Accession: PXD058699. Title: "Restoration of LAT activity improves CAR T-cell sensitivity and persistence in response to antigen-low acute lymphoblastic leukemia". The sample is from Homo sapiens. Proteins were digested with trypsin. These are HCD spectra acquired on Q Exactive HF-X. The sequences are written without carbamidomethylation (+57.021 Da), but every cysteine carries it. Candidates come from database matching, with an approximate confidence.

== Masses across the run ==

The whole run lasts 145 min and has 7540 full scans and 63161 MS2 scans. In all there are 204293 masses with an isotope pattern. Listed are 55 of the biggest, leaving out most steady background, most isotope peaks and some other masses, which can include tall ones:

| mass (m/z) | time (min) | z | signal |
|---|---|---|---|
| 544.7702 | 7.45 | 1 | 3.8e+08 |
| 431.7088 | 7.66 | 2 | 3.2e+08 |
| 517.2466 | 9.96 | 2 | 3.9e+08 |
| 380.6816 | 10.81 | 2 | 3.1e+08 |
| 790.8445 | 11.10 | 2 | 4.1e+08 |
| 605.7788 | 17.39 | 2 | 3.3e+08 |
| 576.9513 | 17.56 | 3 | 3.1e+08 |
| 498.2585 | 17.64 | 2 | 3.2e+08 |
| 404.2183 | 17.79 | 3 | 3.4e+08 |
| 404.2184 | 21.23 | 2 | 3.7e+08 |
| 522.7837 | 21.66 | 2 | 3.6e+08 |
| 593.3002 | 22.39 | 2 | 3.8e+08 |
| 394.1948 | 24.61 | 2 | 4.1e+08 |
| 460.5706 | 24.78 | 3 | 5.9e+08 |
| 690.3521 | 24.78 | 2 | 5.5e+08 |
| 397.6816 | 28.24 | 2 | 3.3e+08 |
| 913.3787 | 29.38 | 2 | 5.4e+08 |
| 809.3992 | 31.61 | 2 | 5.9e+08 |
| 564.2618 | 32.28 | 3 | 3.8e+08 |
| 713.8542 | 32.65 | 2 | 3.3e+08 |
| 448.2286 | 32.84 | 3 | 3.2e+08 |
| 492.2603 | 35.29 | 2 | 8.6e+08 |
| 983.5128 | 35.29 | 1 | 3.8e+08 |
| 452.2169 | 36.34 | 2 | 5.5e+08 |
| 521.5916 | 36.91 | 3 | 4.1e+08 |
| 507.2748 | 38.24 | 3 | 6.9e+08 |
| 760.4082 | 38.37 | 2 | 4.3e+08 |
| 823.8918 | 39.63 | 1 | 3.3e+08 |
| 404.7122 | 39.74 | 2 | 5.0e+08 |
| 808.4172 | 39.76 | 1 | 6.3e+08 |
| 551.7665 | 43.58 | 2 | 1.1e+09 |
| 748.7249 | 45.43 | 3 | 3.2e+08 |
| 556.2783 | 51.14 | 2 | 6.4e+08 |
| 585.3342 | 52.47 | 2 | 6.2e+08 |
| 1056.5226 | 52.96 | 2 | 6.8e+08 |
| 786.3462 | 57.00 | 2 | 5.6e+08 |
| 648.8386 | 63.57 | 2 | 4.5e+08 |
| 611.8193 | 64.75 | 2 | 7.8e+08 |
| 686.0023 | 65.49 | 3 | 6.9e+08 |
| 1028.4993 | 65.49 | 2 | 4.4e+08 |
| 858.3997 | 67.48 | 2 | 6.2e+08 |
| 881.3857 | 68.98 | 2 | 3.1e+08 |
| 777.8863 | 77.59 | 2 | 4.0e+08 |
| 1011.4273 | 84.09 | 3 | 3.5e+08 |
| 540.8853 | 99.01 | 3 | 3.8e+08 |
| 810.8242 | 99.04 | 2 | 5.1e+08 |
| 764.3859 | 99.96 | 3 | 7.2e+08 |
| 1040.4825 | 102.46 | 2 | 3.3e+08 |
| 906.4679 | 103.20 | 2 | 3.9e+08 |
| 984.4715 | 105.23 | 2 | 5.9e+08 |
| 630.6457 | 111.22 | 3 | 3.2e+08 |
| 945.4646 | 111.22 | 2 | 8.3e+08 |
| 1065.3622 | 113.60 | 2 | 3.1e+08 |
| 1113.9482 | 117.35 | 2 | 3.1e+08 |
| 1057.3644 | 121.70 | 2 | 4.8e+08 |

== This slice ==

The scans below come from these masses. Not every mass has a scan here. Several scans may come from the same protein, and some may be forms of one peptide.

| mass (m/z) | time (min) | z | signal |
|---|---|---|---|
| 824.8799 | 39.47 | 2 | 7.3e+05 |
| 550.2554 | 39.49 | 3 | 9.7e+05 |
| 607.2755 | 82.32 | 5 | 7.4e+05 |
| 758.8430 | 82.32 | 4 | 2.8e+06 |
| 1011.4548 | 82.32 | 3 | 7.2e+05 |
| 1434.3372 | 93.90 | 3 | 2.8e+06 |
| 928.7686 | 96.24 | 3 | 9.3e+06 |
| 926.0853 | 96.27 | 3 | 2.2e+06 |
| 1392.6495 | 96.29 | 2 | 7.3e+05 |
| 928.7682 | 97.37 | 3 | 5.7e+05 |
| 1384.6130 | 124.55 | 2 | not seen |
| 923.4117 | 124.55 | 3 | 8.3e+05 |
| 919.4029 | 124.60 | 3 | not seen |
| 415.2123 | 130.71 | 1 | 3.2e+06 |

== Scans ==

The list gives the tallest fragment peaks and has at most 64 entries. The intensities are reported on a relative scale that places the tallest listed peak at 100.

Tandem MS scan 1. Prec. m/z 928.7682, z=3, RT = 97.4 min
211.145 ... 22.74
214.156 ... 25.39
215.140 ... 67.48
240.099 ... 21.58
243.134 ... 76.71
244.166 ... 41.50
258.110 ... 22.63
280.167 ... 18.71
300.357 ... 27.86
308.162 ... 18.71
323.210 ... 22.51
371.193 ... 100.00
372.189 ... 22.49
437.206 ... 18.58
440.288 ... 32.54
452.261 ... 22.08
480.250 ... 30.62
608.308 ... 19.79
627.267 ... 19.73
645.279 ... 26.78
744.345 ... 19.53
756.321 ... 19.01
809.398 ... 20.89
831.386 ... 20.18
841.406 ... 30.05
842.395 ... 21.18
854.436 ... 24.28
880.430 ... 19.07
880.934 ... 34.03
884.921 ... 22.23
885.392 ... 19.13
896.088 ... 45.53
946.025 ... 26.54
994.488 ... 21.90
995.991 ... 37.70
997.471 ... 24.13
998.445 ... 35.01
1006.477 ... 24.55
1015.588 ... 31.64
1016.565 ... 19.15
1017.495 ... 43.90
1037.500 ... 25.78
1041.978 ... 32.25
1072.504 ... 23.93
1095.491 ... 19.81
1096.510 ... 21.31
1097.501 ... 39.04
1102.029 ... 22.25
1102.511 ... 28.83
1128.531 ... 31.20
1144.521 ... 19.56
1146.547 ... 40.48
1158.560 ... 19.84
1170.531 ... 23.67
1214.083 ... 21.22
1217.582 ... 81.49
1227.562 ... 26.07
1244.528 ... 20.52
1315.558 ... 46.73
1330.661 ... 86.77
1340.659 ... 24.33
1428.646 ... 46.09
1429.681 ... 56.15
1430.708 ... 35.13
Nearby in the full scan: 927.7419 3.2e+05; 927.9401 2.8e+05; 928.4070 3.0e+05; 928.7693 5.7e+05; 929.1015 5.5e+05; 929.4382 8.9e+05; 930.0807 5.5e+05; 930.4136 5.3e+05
Matches:
1. LEQLESGEEELVLAEYES[Phospho]DEEK[Label:2H(4)]K[Label:2H(4)] (confidence 90%)
From: ATP-dependent DNA helicase DDX11 (DDX11, Q96FC9) (or a close relative)
Annotated peaks:
a2 215.140
b2 243.134
b3 371.193
y7-H3PO4 854.436
b9-NH3 998.445
y8-H3PO4 1017.495
y18-H3PO4^2 1037.500
y19-H3PO4^2 1102.029
b10 1144.521
y9-H3PO4 1146.547
y20-H3PO4^2 1158.560
y10-H3PO4 1217.582
y9 1244.528
y10 1315.558
y11-H3PO4 1330.661
y11 1428.646

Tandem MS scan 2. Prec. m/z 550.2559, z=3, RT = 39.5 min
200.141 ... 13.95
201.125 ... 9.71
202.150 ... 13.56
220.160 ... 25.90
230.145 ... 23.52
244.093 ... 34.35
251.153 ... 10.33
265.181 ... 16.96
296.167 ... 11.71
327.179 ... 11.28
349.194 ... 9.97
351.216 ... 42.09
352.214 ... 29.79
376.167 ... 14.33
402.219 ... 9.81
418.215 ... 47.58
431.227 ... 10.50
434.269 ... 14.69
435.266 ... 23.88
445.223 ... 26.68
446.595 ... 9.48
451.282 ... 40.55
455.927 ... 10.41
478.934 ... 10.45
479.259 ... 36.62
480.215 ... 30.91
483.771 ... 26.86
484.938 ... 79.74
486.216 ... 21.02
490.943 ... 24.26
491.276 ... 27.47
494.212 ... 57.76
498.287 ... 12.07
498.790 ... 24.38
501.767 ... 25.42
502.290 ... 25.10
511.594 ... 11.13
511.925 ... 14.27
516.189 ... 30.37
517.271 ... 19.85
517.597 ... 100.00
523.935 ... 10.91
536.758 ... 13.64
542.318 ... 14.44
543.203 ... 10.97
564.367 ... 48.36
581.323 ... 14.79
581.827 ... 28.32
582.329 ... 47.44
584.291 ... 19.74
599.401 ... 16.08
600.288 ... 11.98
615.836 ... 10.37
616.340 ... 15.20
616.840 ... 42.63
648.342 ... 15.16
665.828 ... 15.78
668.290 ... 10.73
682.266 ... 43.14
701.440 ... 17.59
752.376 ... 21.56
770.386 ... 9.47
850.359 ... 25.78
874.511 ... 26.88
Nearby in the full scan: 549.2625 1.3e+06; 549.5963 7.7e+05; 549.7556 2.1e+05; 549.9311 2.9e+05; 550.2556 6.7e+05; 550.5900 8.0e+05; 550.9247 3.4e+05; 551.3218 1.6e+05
Matches:
1. DAR[Label:13C(6)]S[Phospho]PS[Phospho]PAHIVSNK[Label:2H(4)] (confidence 99%)
From: Transcription factor 7-like 2 (TCF7L2, Q9NQB0)
Annotated peaks:
y2 265.181
b3 349.194
y6^2 351.216
y3 352.214
b4-H3PO4 418.215
y8^2 435.266
y4 451.282
b9-H3PO4^2 494.212
b4 516.189
precursor-H3PO4^3 517.597
b9^2 543.203
y5 564.367
b11-H3PO4^2 600.288
b6-H3PO4 682.266
b8-H3PO4 850.359

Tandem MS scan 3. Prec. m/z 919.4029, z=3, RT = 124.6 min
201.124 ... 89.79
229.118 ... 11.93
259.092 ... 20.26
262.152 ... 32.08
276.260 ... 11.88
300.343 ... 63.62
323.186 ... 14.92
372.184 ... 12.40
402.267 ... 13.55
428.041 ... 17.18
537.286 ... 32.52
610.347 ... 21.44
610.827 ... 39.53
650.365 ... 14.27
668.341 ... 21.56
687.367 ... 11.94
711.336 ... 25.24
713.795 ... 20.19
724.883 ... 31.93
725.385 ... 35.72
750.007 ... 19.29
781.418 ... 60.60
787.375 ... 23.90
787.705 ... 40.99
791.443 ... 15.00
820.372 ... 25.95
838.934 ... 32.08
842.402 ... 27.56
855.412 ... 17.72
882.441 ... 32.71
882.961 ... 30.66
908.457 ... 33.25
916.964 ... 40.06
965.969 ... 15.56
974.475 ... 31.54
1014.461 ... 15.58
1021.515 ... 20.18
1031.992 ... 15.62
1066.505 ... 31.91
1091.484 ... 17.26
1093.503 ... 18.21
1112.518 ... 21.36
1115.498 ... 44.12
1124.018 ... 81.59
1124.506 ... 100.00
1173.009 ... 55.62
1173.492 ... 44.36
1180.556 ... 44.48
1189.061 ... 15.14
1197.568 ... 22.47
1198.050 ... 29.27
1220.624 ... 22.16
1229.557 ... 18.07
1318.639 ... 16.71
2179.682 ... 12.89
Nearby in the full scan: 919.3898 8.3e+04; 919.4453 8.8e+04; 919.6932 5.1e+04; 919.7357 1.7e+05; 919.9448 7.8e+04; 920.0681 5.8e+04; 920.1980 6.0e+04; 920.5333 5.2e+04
Matches:
1. SLLDS[Phospho]DDS[Phospho]SDLLDFALSASRPESR (confidence 75%)
2. SLLDS[Phospho]DDSS[Phospho]DLLDFALSASRPESR (confidence 15%)
From: Transcription factor Gibbin (AHDC1, Q5TGY3)
Annotated peaks for the first candidate:
b2 201.124
y2 262.152
y10^2 537.286
y11^2 610.827
y12^2 668.341
y13^2 724.883
y13^2 13C 725.385
y14^2 781.418
y15^2 838.934
y16^2 882.441
y17-H3PO4^2 916.964
y18-H3PO4^2 974.475
y18-H2O^2 1014.461
y19-H3PO4^2 1031.992
y20-H3PO4^2 1115.498
y21-H3PO4^2 1173.009
y11 1220.624
y22-H3PO4^2 1229.557
y12-NH3 1318.639

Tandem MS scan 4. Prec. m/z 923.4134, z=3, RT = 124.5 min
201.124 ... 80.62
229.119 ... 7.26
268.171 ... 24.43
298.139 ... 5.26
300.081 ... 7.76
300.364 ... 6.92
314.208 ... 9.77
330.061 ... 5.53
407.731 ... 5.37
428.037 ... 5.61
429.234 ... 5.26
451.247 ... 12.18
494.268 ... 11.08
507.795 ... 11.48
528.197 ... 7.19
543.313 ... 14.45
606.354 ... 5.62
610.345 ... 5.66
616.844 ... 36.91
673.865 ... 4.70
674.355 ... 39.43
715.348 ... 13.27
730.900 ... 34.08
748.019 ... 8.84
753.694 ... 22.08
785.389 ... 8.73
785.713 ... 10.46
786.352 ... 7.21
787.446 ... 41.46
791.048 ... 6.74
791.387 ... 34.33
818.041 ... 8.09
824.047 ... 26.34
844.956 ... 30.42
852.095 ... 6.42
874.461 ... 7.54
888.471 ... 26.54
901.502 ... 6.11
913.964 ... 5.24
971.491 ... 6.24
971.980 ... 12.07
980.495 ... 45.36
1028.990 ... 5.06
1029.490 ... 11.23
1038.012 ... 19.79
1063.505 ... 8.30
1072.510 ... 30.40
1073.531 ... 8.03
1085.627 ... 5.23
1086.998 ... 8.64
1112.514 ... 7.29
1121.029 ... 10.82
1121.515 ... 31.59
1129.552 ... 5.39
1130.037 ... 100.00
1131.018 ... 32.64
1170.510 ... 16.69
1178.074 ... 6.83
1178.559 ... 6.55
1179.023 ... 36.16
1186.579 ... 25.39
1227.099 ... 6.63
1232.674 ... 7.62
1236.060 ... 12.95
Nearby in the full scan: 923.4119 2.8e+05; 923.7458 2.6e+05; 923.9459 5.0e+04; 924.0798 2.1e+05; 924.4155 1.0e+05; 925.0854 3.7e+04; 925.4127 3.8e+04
Matches:
1. SLLDS[Phospho]DDS[Phospho]SDLLDFALSASR[Label:13C(6)]PESR[Label:13C(6)] (confidence 95%)
From: Transcription factor Gibbin (AHDC1, Q5TGY3)
Annotated peaks:
b2 201.124
internal LD 229.119
y2 268.171
b3 314.208
y7^2 407.731
b4 429.234
y8^2 451.247
y4 494.268
y9^2 507.795
y10^2 543.313
y11^2 616.844
y12^2 674.355
y13^2 730.900
y14^2 787.446
y15^2 844.956
y16^2 888.471
y8 901.502
y17^2 971.980
y18-H3PO4^2 980.495
y18^2 1029.490
y19-H3PO4^2 1038.012
y10 1085.627
y19^2 1086.998
y20-H3PO4^2 1121.515
y20^2 1170.510
y21-H3PO4^2 1179.023
y11 1232.674

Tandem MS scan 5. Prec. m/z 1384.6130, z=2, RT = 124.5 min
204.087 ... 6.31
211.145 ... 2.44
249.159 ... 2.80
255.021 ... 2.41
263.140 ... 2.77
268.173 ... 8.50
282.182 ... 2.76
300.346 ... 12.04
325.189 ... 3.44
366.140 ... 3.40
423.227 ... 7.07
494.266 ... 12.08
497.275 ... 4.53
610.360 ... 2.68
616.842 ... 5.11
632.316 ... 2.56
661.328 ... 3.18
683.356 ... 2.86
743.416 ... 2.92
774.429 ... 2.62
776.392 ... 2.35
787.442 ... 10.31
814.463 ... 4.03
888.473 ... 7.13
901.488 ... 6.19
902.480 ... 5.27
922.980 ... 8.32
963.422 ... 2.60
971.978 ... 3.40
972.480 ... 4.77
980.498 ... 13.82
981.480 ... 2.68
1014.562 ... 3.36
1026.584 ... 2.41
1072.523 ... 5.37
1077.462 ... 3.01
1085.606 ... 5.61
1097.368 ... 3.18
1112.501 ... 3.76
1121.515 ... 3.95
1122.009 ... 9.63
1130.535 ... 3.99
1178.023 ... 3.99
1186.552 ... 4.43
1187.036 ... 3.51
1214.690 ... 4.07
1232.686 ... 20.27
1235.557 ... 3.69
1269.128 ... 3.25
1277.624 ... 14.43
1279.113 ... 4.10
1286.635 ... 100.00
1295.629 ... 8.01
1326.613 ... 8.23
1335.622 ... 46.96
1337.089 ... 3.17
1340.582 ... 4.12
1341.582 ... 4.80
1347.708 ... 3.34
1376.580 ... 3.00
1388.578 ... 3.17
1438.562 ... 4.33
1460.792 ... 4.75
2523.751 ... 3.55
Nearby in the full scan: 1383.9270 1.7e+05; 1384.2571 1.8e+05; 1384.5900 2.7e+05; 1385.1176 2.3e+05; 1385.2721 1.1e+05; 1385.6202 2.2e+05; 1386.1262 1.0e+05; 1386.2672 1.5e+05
Same neutral mass as scan 4, at another charge and at about the same time. The peaks in common include that scan's y2, y4, y8, y10, y11, y14^2, y16^2 and y17^2.
Matches:
1. SLLDS[Phospho]DDS[Phospho]SDLLDFALSASR[Label:13C(6)]PESR[Label:13C(6)] (confidence 80%)
2. S[Phospho]LLDSDDS[Phospho]SDLLDFALSASR[Label:13C(6)]PESR[Label:13C(6)] (confidence 15%)
From: Transcription factor Gibbin (AHDC1, Q5TGY3)
Annotated peaks for the first candidate:
y2 268.173
y4 494.266
y6 743.416
y14^2 787.442
y7 814.463
y16^2 888.473
y8 901.488
y17-H3PO4^2 922.980
y17^2 971.978
y17^2 13C 972.480
y18-H3PO4^2 980.498
y9 1014.562
y10 1085.606
b10-H3PO4 1097.368
y20-H3PO4^2 1121.515
y20-H3PO4^2 13C 1122.009
y11-H2O 1214.690
y11 1232.686
y22-H3PO4^2 1235.557
precursor-H3PO4^2 1335.622
y12 1347.708
b13-H3PO4 1438.562
y13 1460.792

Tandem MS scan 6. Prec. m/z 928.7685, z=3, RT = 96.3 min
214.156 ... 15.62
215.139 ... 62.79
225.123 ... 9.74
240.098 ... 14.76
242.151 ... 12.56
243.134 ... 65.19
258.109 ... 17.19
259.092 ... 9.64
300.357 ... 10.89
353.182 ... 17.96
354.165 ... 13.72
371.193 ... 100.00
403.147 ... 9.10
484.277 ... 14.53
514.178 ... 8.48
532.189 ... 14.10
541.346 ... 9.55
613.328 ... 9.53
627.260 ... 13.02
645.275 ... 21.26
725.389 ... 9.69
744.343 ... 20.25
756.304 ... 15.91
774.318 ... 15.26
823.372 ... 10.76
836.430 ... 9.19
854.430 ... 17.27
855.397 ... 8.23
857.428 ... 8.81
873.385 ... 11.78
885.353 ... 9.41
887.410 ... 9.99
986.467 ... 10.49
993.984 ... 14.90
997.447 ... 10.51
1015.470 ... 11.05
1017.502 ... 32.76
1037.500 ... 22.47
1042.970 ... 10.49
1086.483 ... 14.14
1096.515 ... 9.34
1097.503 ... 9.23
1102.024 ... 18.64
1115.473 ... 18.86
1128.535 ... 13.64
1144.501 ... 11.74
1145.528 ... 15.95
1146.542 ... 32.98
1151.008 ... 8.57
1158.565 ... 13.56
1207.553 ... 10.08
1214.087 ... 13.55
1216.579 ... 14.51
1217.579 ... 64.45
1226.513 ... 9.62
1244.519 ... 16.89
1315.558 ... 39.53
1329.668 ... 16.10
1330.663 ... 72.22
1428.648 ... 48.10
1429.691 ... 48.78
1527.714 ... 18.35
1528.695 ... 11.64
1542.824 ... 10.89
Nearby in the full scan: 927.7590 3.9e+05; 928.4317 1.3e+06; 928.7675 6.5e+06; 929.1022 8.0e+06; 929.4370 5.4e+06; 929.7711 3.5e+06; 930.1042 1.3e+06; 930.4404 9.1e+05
Same precursor as scan 1. The peaks in common include that scan's b2, b3, b10, y9, y10 and y11.
Matches:
1. LEQLESGEEELVLAEYES[Phospho]DEEK[Label:2H(4)]K[Label:2H(4)] (confidence 99%)
From: ATP-dependent DNA helicase DDX11 (DDX11, Q96FC9) (or a close relative)
Annotated peaks:
internal QL-CO 214.156
a2 215.139
b2-H2O 225.123
internal EQ-H2O 240.098
internal QL 242.151
b2 243.134
internal EQ 258.109
internal EE 259.092
b3-H2O 353.182
b3-NH3 354.165
b3 371.193
internal ESGE 403.147
b4 484.277
y4 541.346
b5 613.328
y6-H3PO4 725.389
y6 823.372
y14-H3PO4^2 836.430
y7-H3PO4 854.430
y17-H3PO4^2 993.984
b9-H2O 997.447
b9 1015.470
y8-H3PO4 1017.502
y18-H3PO4^2 1037.500
y17^2 1042.970
y18^2 1086.483
y19-H3PO4^2 1102.024
y8 1115.473
b10 1144.501
y9-H3PO4 1146.542
y19^2 1151.008
y20-H3PO4^2 1158.565
y20^2 1207.553
y10-H3PO4 1217.579
y9-H2O 1226.513
y9 1244.519
y10 1315.558
y11-H3PO4 1330.663
y11 1428.648
y12 1527.714
y13-H3PO4 1542.824

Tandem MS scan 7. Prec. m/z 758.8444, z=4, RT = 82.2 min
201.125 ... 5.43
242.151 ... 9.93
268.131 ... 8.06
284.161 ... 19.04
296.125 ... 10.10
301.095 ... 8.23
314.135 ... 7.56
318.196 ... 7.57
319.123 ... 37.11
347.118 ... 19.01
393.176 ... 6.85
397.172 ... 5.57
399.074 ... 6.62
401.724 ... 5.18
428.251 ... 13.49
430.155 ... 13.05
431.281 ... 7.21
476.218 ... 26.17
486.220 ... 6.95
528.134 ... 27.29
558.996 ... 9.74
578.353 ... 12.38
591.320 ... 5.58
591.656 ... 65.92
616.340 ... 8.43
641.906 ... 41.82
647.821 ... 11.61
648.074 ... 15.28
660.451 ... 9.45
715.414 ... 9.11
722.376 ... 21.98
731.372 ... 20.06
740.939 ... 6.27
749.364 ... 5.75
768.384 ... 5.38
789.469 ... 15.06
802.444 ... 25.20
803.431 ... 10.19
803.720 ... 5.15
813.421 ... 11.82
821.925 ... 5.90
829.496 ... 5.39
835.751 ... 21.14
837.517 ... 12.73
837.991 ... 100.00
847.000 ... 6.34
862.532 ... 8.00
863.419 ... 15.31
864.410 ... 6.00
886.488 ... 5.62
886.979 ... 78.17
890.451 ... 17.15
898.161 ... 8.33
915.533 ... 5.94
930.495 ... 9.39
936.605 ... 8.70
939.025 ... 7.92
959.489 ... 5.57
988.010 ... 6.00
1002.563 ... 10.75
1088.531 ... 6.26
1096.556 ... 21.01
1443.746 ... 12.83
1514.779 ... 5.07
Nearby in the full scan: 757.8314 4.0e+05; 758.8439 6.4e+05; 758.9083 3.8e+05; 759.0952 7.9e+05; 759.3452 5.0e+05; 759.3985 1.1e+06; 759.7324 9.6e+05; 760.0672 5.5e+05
Matches:
1. CWT[Phospho]PSEPESVHQAPDTQSISHFLHR[Label:13C(6)] (confidence 98%)
From: Transcription factor Gibbin (AHDC1, Q5TGY3)
Annotated peaks:
internal PSE-H2O 296.125
internal PSE 314.135
y2 318.196
a2 319.123
b2 347.118
y6^2 401.724
b3-H3PO4 430.155
y3 431.281
b3 528.134
y4 578.353
y10^2 616.340
y5 715.414
y12^2 722.376
y19^3 731.372
y6 802.444
y14-NH3^2 813.421
y14^2 821.925
y22^3 835.751
y15^2 890.451
y7 915.533
y8 1002.563
y19^2 1096.556
y12 1443.746
y13 1514.779

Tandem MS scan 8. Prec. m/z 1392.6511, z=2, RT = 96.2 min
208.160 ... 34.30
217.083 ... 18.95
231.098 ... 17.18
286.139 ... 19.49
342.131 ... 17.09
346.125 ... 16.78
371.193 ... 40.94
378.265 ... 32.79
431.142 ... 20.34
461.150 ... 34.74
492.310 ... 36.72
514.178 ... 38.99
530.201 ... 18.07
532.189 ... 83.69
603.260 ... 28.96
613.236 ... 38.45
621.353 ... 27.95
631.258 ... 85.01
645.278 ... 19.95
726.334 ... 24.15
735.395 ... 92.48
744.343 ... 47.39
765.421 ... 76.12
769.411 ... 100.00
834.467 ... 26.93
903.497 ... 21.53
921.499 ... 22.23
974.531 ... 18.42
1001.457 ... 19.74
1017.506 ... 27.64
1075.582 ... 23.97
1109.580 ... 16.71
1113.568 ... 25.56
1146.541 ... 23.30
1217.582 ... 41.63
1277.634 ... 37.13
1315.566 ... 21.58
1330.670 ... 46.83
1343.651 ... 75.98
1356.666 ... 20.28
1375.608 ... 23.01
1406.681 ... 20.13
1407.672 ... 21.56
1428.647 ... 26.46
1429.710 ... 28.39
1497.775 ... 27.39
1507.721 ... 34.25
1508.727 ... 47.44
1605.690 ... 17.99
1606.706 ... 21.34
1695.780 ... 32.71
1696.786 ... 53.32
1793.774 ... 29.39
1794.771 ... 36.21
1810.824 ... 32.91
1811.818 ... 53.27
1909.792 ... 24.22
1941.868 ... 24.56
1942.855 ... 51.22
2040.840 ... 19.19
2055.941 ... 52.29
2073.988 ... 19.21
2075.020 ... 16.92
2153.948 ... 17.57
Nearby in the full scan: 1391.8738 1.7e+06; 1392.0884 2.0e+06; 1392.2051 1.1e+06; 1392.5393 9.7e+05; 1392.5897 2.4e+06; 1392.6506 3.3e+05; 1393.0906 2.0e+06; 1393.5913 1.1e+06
Matches:
1. LEQLESGEEELVLAEYES[Phospho]DEEK[Label:2H(4)]K[Label:2H(4)] (confidence 45%)
2. anything else (confidence 55%)
From: ATP-dependent DNA helicase DDX11 (DDX11, Q96FC9) (or a close relative), if the peptide is right
Annotated peaks:
b3 371.193
y8-H3PO4 1017.506
y9-H3PO4 1146.541
y10-H3PO4 1217.582
y10 1315.566
y11-H3PO4 1330.670
precursor-H3PO4^2 1343.651
b12 1356.666
y11 1428.647
y12-H3PO4 1429.710
y18-H3PO4 2073.988
y18-H2O 2153.948

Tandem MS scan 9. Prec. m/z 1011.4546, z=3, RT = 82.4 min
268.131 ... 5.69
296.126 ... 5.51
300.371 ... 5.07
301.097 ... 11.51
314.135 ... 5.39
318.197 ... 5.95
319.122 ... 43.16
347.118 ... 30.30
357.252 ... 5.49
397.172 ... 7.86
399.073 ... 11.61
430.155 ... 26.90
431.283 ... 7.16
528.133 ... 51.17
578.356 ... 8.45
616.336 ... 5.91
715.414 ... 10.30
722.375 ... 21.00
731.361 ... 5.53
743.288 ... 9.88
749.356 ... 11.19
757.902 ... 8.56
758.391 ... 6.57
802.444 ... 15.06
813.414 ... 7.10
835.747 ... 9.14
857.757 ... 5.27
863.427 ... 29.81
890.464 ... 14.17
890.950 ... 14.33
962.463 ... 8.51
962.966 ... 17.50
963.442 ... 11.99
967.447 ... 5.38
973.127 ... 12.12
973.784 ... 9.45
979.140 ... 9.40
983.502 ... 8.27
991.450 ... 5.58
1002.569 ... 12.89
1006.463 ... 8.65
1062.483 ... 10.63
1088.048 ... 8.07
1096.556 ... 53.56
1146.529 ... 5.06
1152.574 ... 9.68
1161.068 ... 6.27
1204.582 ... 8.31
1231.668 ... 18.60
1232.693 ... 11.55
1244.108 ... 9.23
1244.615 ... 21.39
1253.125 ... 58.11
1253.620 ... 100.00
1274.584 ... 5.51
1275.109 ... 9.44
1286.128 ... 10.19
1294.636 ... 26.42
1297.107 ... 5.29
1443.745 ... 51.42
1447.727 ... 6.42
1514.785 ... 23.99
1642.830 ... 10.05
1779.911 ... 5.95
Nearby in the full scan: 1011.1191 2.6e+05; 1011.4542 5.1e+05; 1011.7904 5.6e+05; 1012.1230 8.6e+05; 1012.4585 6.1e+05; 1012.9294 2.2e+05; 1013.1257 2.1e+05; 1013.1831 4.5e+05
Same neutral mass as scan 7, at another charge and at about the same time. The peaks in common include that scan's y8, y10^2, y12, y12^2, y13, y15^2, y19^2 and y22^3.
Matches:
1. CWT[Phospho]PSEPESVHQAPDTQSISHFLHR[Label:13C(6)] (confidence 99%)
From: Transcription factor Gibbin (AHDC1, Q5TGY3)
Annotated peaks:
internal PSE-H2O 296.126
internal PSE 314.135
y2 318.197
a2 319.122
b2 347.118
b3-H3PO4 430.155
y3 431.283
b3 528.133
y4 578.356
y10^2 616.336
y5 715.414
y12^2 722.375
b6-H3PO4 743.288
y13^2 757.902
y6 802.444
y14-NH3^2 813.414
y22^3 835.747
y15^2 890.464
y17^2 983.502
y8 1002.569
y19-NH3^2 1088.048
y19^2 1096.556
y20-NH3^2 1152.574
y20^2 1161.068
y21^2 1204.582
y10 1231.668
y22-H2O^2 1244.108
y22-NH3^2 1244.615
y22^2 1253.125
y22^2 13C 1253.620
y23-H3PO4^2 1294.636
y12 1443.745
y13 1514.785
y14 1642.830
y15 1779.911

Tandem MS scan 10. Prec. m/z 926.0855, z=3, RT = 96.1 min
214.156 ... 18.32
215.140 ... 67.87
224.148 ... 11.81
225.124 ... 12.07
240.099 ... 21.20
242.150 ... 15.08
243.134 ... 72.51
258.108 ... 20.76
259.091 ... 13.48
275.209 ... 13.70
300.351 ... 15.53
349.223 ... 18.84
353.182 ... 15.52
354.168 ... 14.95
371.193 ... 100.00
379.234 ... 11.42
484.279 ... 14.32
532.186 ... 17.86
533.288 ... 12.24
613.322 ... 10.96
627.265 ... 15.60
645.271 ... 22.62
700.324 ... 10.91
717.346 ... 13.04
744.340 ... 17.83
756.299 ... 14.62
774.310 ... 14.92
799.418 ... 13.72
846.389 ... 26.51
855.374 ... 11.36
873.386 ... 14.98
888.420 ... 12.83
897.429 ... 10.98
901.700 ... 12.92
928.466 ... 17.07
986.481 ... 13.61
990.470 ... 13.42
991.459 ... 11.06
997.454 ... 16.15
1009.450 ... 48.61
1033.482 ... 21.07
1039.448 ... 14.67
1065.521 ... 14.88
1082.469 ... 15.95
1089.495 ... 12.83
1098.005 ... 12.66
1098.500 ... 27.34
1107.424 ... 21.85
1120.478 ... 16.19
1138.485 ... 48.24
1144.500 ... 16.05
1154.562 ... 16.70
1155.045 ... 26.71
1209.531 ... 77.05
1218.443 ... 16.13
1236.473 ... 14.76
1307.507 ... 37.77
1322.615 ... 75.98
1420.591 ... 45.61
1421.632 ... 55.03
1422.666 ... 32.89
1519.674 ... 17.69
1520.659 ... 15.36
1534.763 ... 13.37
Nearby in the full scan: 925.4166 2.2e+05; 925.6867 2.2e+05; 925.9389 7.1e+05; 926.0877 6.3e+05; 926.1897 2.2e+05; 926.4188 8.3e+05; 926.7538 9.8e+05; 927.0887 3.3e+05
Against scan 1, the neutral mass is about 8.05 Da lighter. The peaks in common include that scan's b2, b3 and b10. Shifted by that mass: scan 1's y9 to 1236.473, y10 to 1307.507, y11 to 1420.591.
Matches:
1. LEQLESGEEELVLAEYES[Phospho]DEEKK (confidence 99%)
From: ATP-dependent DNA helicase DDX11 (DDX11, Q96FC9) (or a close relative)
Annotated peaks:
internal QL-CO 214.156
a2 215.140
b2-H2O 225.124
internal EQ-H2O 240.099
internal QL 242.150
b2 243.134
internal EQ 258.108
internal EE 259.091
y2 275.209
b3-H2O 353.182
b3-NH3 354.168
b3 371.193
b4 484.279
y4 533.288
b5 613.322
y6-H3PO4 717.346
y7-H3PO4 846.389
b9-H2O 997.454
y8-H3PO4 1009.450
y18-H3PO4^2 1033.482
y18^2 1082.469
y19-H3PO4^2 1098.005
y19-H3PO4^2 13C 1098.500
y8 1107.424
y9-H3PO4 1138.485
b10 1144.500
y10-H3PO4 1209.531
y9-H2O 1218.443
y9 1236.473
y10 1307.507
y11-H3PO4 1322.615
y11 1420.591
y12 1519.674
y13-H3PO4 1534.763

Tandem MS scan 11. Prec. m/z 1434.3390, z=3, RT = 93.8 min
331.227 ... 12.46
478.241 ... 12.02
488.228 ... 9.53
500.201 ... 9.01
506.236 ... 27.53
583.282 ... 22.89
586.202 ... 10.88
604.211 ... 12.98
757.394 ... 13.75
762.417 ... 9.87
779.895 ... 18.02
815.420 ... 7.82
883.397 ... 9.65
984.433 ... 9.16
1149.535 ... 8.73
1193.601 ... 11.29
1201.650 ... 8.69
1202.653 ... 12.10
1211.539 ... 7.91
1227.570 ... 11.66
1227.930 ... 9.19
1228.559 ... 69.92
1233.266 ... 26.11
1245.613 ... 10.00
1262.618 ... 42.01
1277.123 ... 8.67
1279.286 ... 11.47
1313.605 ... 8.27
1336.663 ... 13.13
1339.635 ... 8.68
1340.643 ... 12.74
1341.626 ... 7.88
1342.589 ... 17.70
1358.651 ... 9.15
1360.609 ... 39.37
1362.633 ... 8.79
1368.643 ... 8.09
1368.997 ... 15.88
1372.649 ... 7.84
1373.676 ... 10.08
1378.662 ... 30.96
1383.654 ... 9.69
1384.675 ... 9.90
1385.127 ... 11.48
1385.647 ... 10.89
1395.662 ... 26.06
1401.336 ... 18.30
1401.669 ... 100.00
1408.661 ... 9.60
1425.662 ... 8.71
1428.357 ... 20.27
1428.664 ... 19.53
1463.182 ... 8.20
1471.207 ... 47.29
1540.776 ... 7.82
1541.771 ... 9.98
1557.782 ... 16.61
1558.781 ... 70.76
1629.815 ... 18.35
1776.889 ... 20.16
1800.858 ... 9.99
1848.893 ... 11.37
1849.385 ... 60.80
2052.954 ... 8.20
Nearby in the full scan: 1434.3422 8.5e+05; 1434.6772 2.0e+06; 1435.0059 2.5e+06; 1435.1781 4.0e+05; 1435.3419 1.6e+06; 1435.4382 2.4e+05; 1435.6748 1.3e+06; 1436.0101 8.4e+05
Matches:
1. S[Phospho]PTTHPPANTYLPQYGGYGAGQSVFAPTK[Label:2H(4)]PFTGQDCANSK[Label:2H(4)] (confidence 85%)
2. anything else (confidence 15%)
From: Transcription factor Gibbin (AHDC1, Q5TGY3)
Annotated peaks:
internal PTK[Label:2H(4)] 331.227
b5-H3PO4 506.236
y5 583.282
b5-H2O 586.202
b5 604.211
y14^2 779.895
y15^2 815.420
y8 883.397
y9 984.433
b11-H3PO4 1149.535
y11-NH3 1211.539
y11 1228.559
b12-H3PO4 1262.618
y25^2 1277.123
b12-H2O 1342.589
y26^2 1358.651
b12 1360.609
y39^3 1378.662
precursor-H3PO4^3 1401.669
precursor-NH3^3 1428.664
y28^2 1471.207
y14-H2O 1540.776
y14-NH3 1541.771
y14 1558.781
y15 1629.815
y16 1776.889
y34^2 1800.858
y35^2 1849.385

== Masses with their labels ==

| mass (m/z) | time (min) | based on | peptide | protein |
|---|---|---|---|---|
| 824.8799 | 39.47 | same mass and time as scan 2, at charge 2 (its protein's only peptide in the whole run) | DAR[Label:13C(6)]S[Phospho]PS[Phospho]PAHIVSNK[Label:2H(4)] | TCF7L2 (rests on one peptide) |
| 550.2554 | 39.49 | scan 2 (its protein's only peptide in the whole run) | DAR[Label:13C(6)]S[Phospho]PS[Phospho]PAHIVSNK[Label:2H(4)] | TCF7L2 (rests on one peptide) |
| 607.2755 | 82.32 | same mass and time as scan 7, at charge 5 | CWT[Phospho]PSEPESVHQAPDTQSISHFLHR[Label:13C(6)] | AHDC1 |
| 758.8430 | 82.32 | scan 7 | CWT[Phospho]PSEPESVHQAPDTQSISHFLHR[Label:13C(6)] | AHDC1 |
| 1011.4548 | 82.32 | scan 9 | CWT[Phospho]PSEPESVHQAPDTQSISHFLHR[Label:13C(6)] | AHDC1 |
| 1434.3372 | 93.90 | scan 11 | S[Phospho]PTTHPPANTYLPQYGGYGAGQSVFAPTK[Label:2H(4)]PFTGQDCANSK[Label:2H(4)] | AHDC1 |
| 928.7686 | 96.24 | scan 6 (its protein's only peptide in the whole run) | LEQLESGEEELVLAEYES[Phospho]DEEK[Label:2H(4)]K[Label:2H(4)] | DDX11 (or a close relative) (rests on one peptide) |
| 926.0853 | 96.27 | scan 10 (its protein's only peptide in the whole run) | LEQLESGEEELVLAEYES[Phospho]DEEKK | DDX11 (or a close relative) (rests on one peptide) |
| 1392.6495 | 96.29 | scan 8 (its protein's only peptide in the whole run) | LEQLESGEEELVLAEYES[Phospho]DEEK[Label:2H(4)]K[Label:2H(4)] (only a guess) | DDX11 (or a close relative), if the peptide is right (rests on one peptide) |
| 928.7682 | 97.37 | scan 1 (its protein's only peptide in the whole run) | LEQLESGEEELVLAEYES[Phospho]DEEK[Label:2H(4)]K[Label:2H(4)] | DDX11 (or a close relative) (rests on one peptide) |
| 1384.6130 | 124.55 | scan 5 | SLLDS[Phospho]DDS[Phospho]SDLLDFALSASR[Label:13C(6)]PESR[Label:13C(6)] (site uncertain) | AHDC1 |
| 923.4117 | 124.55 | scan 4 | SLLDS[Phospho]DDS[Phospho]SDLLDFALSASR[Label:13C(6)]PESR[Label:13C(6)] | AHDC1 |
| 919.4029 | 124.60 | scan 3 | SLLDS[Phospho]DDS[Phospho]SDLLDFALSASRPESR (site uncertain) | AHDC1 |
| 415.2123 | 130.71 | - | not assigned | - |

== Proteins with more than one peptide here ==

- Scans 3, 4, 5, 7, 9 and 11: 3 peptides of Transcription factor Gibbin (AHDC1, Q5TGY3). These scans cover residues 637-661, 842-865 and 957-996 of its 1603 residues.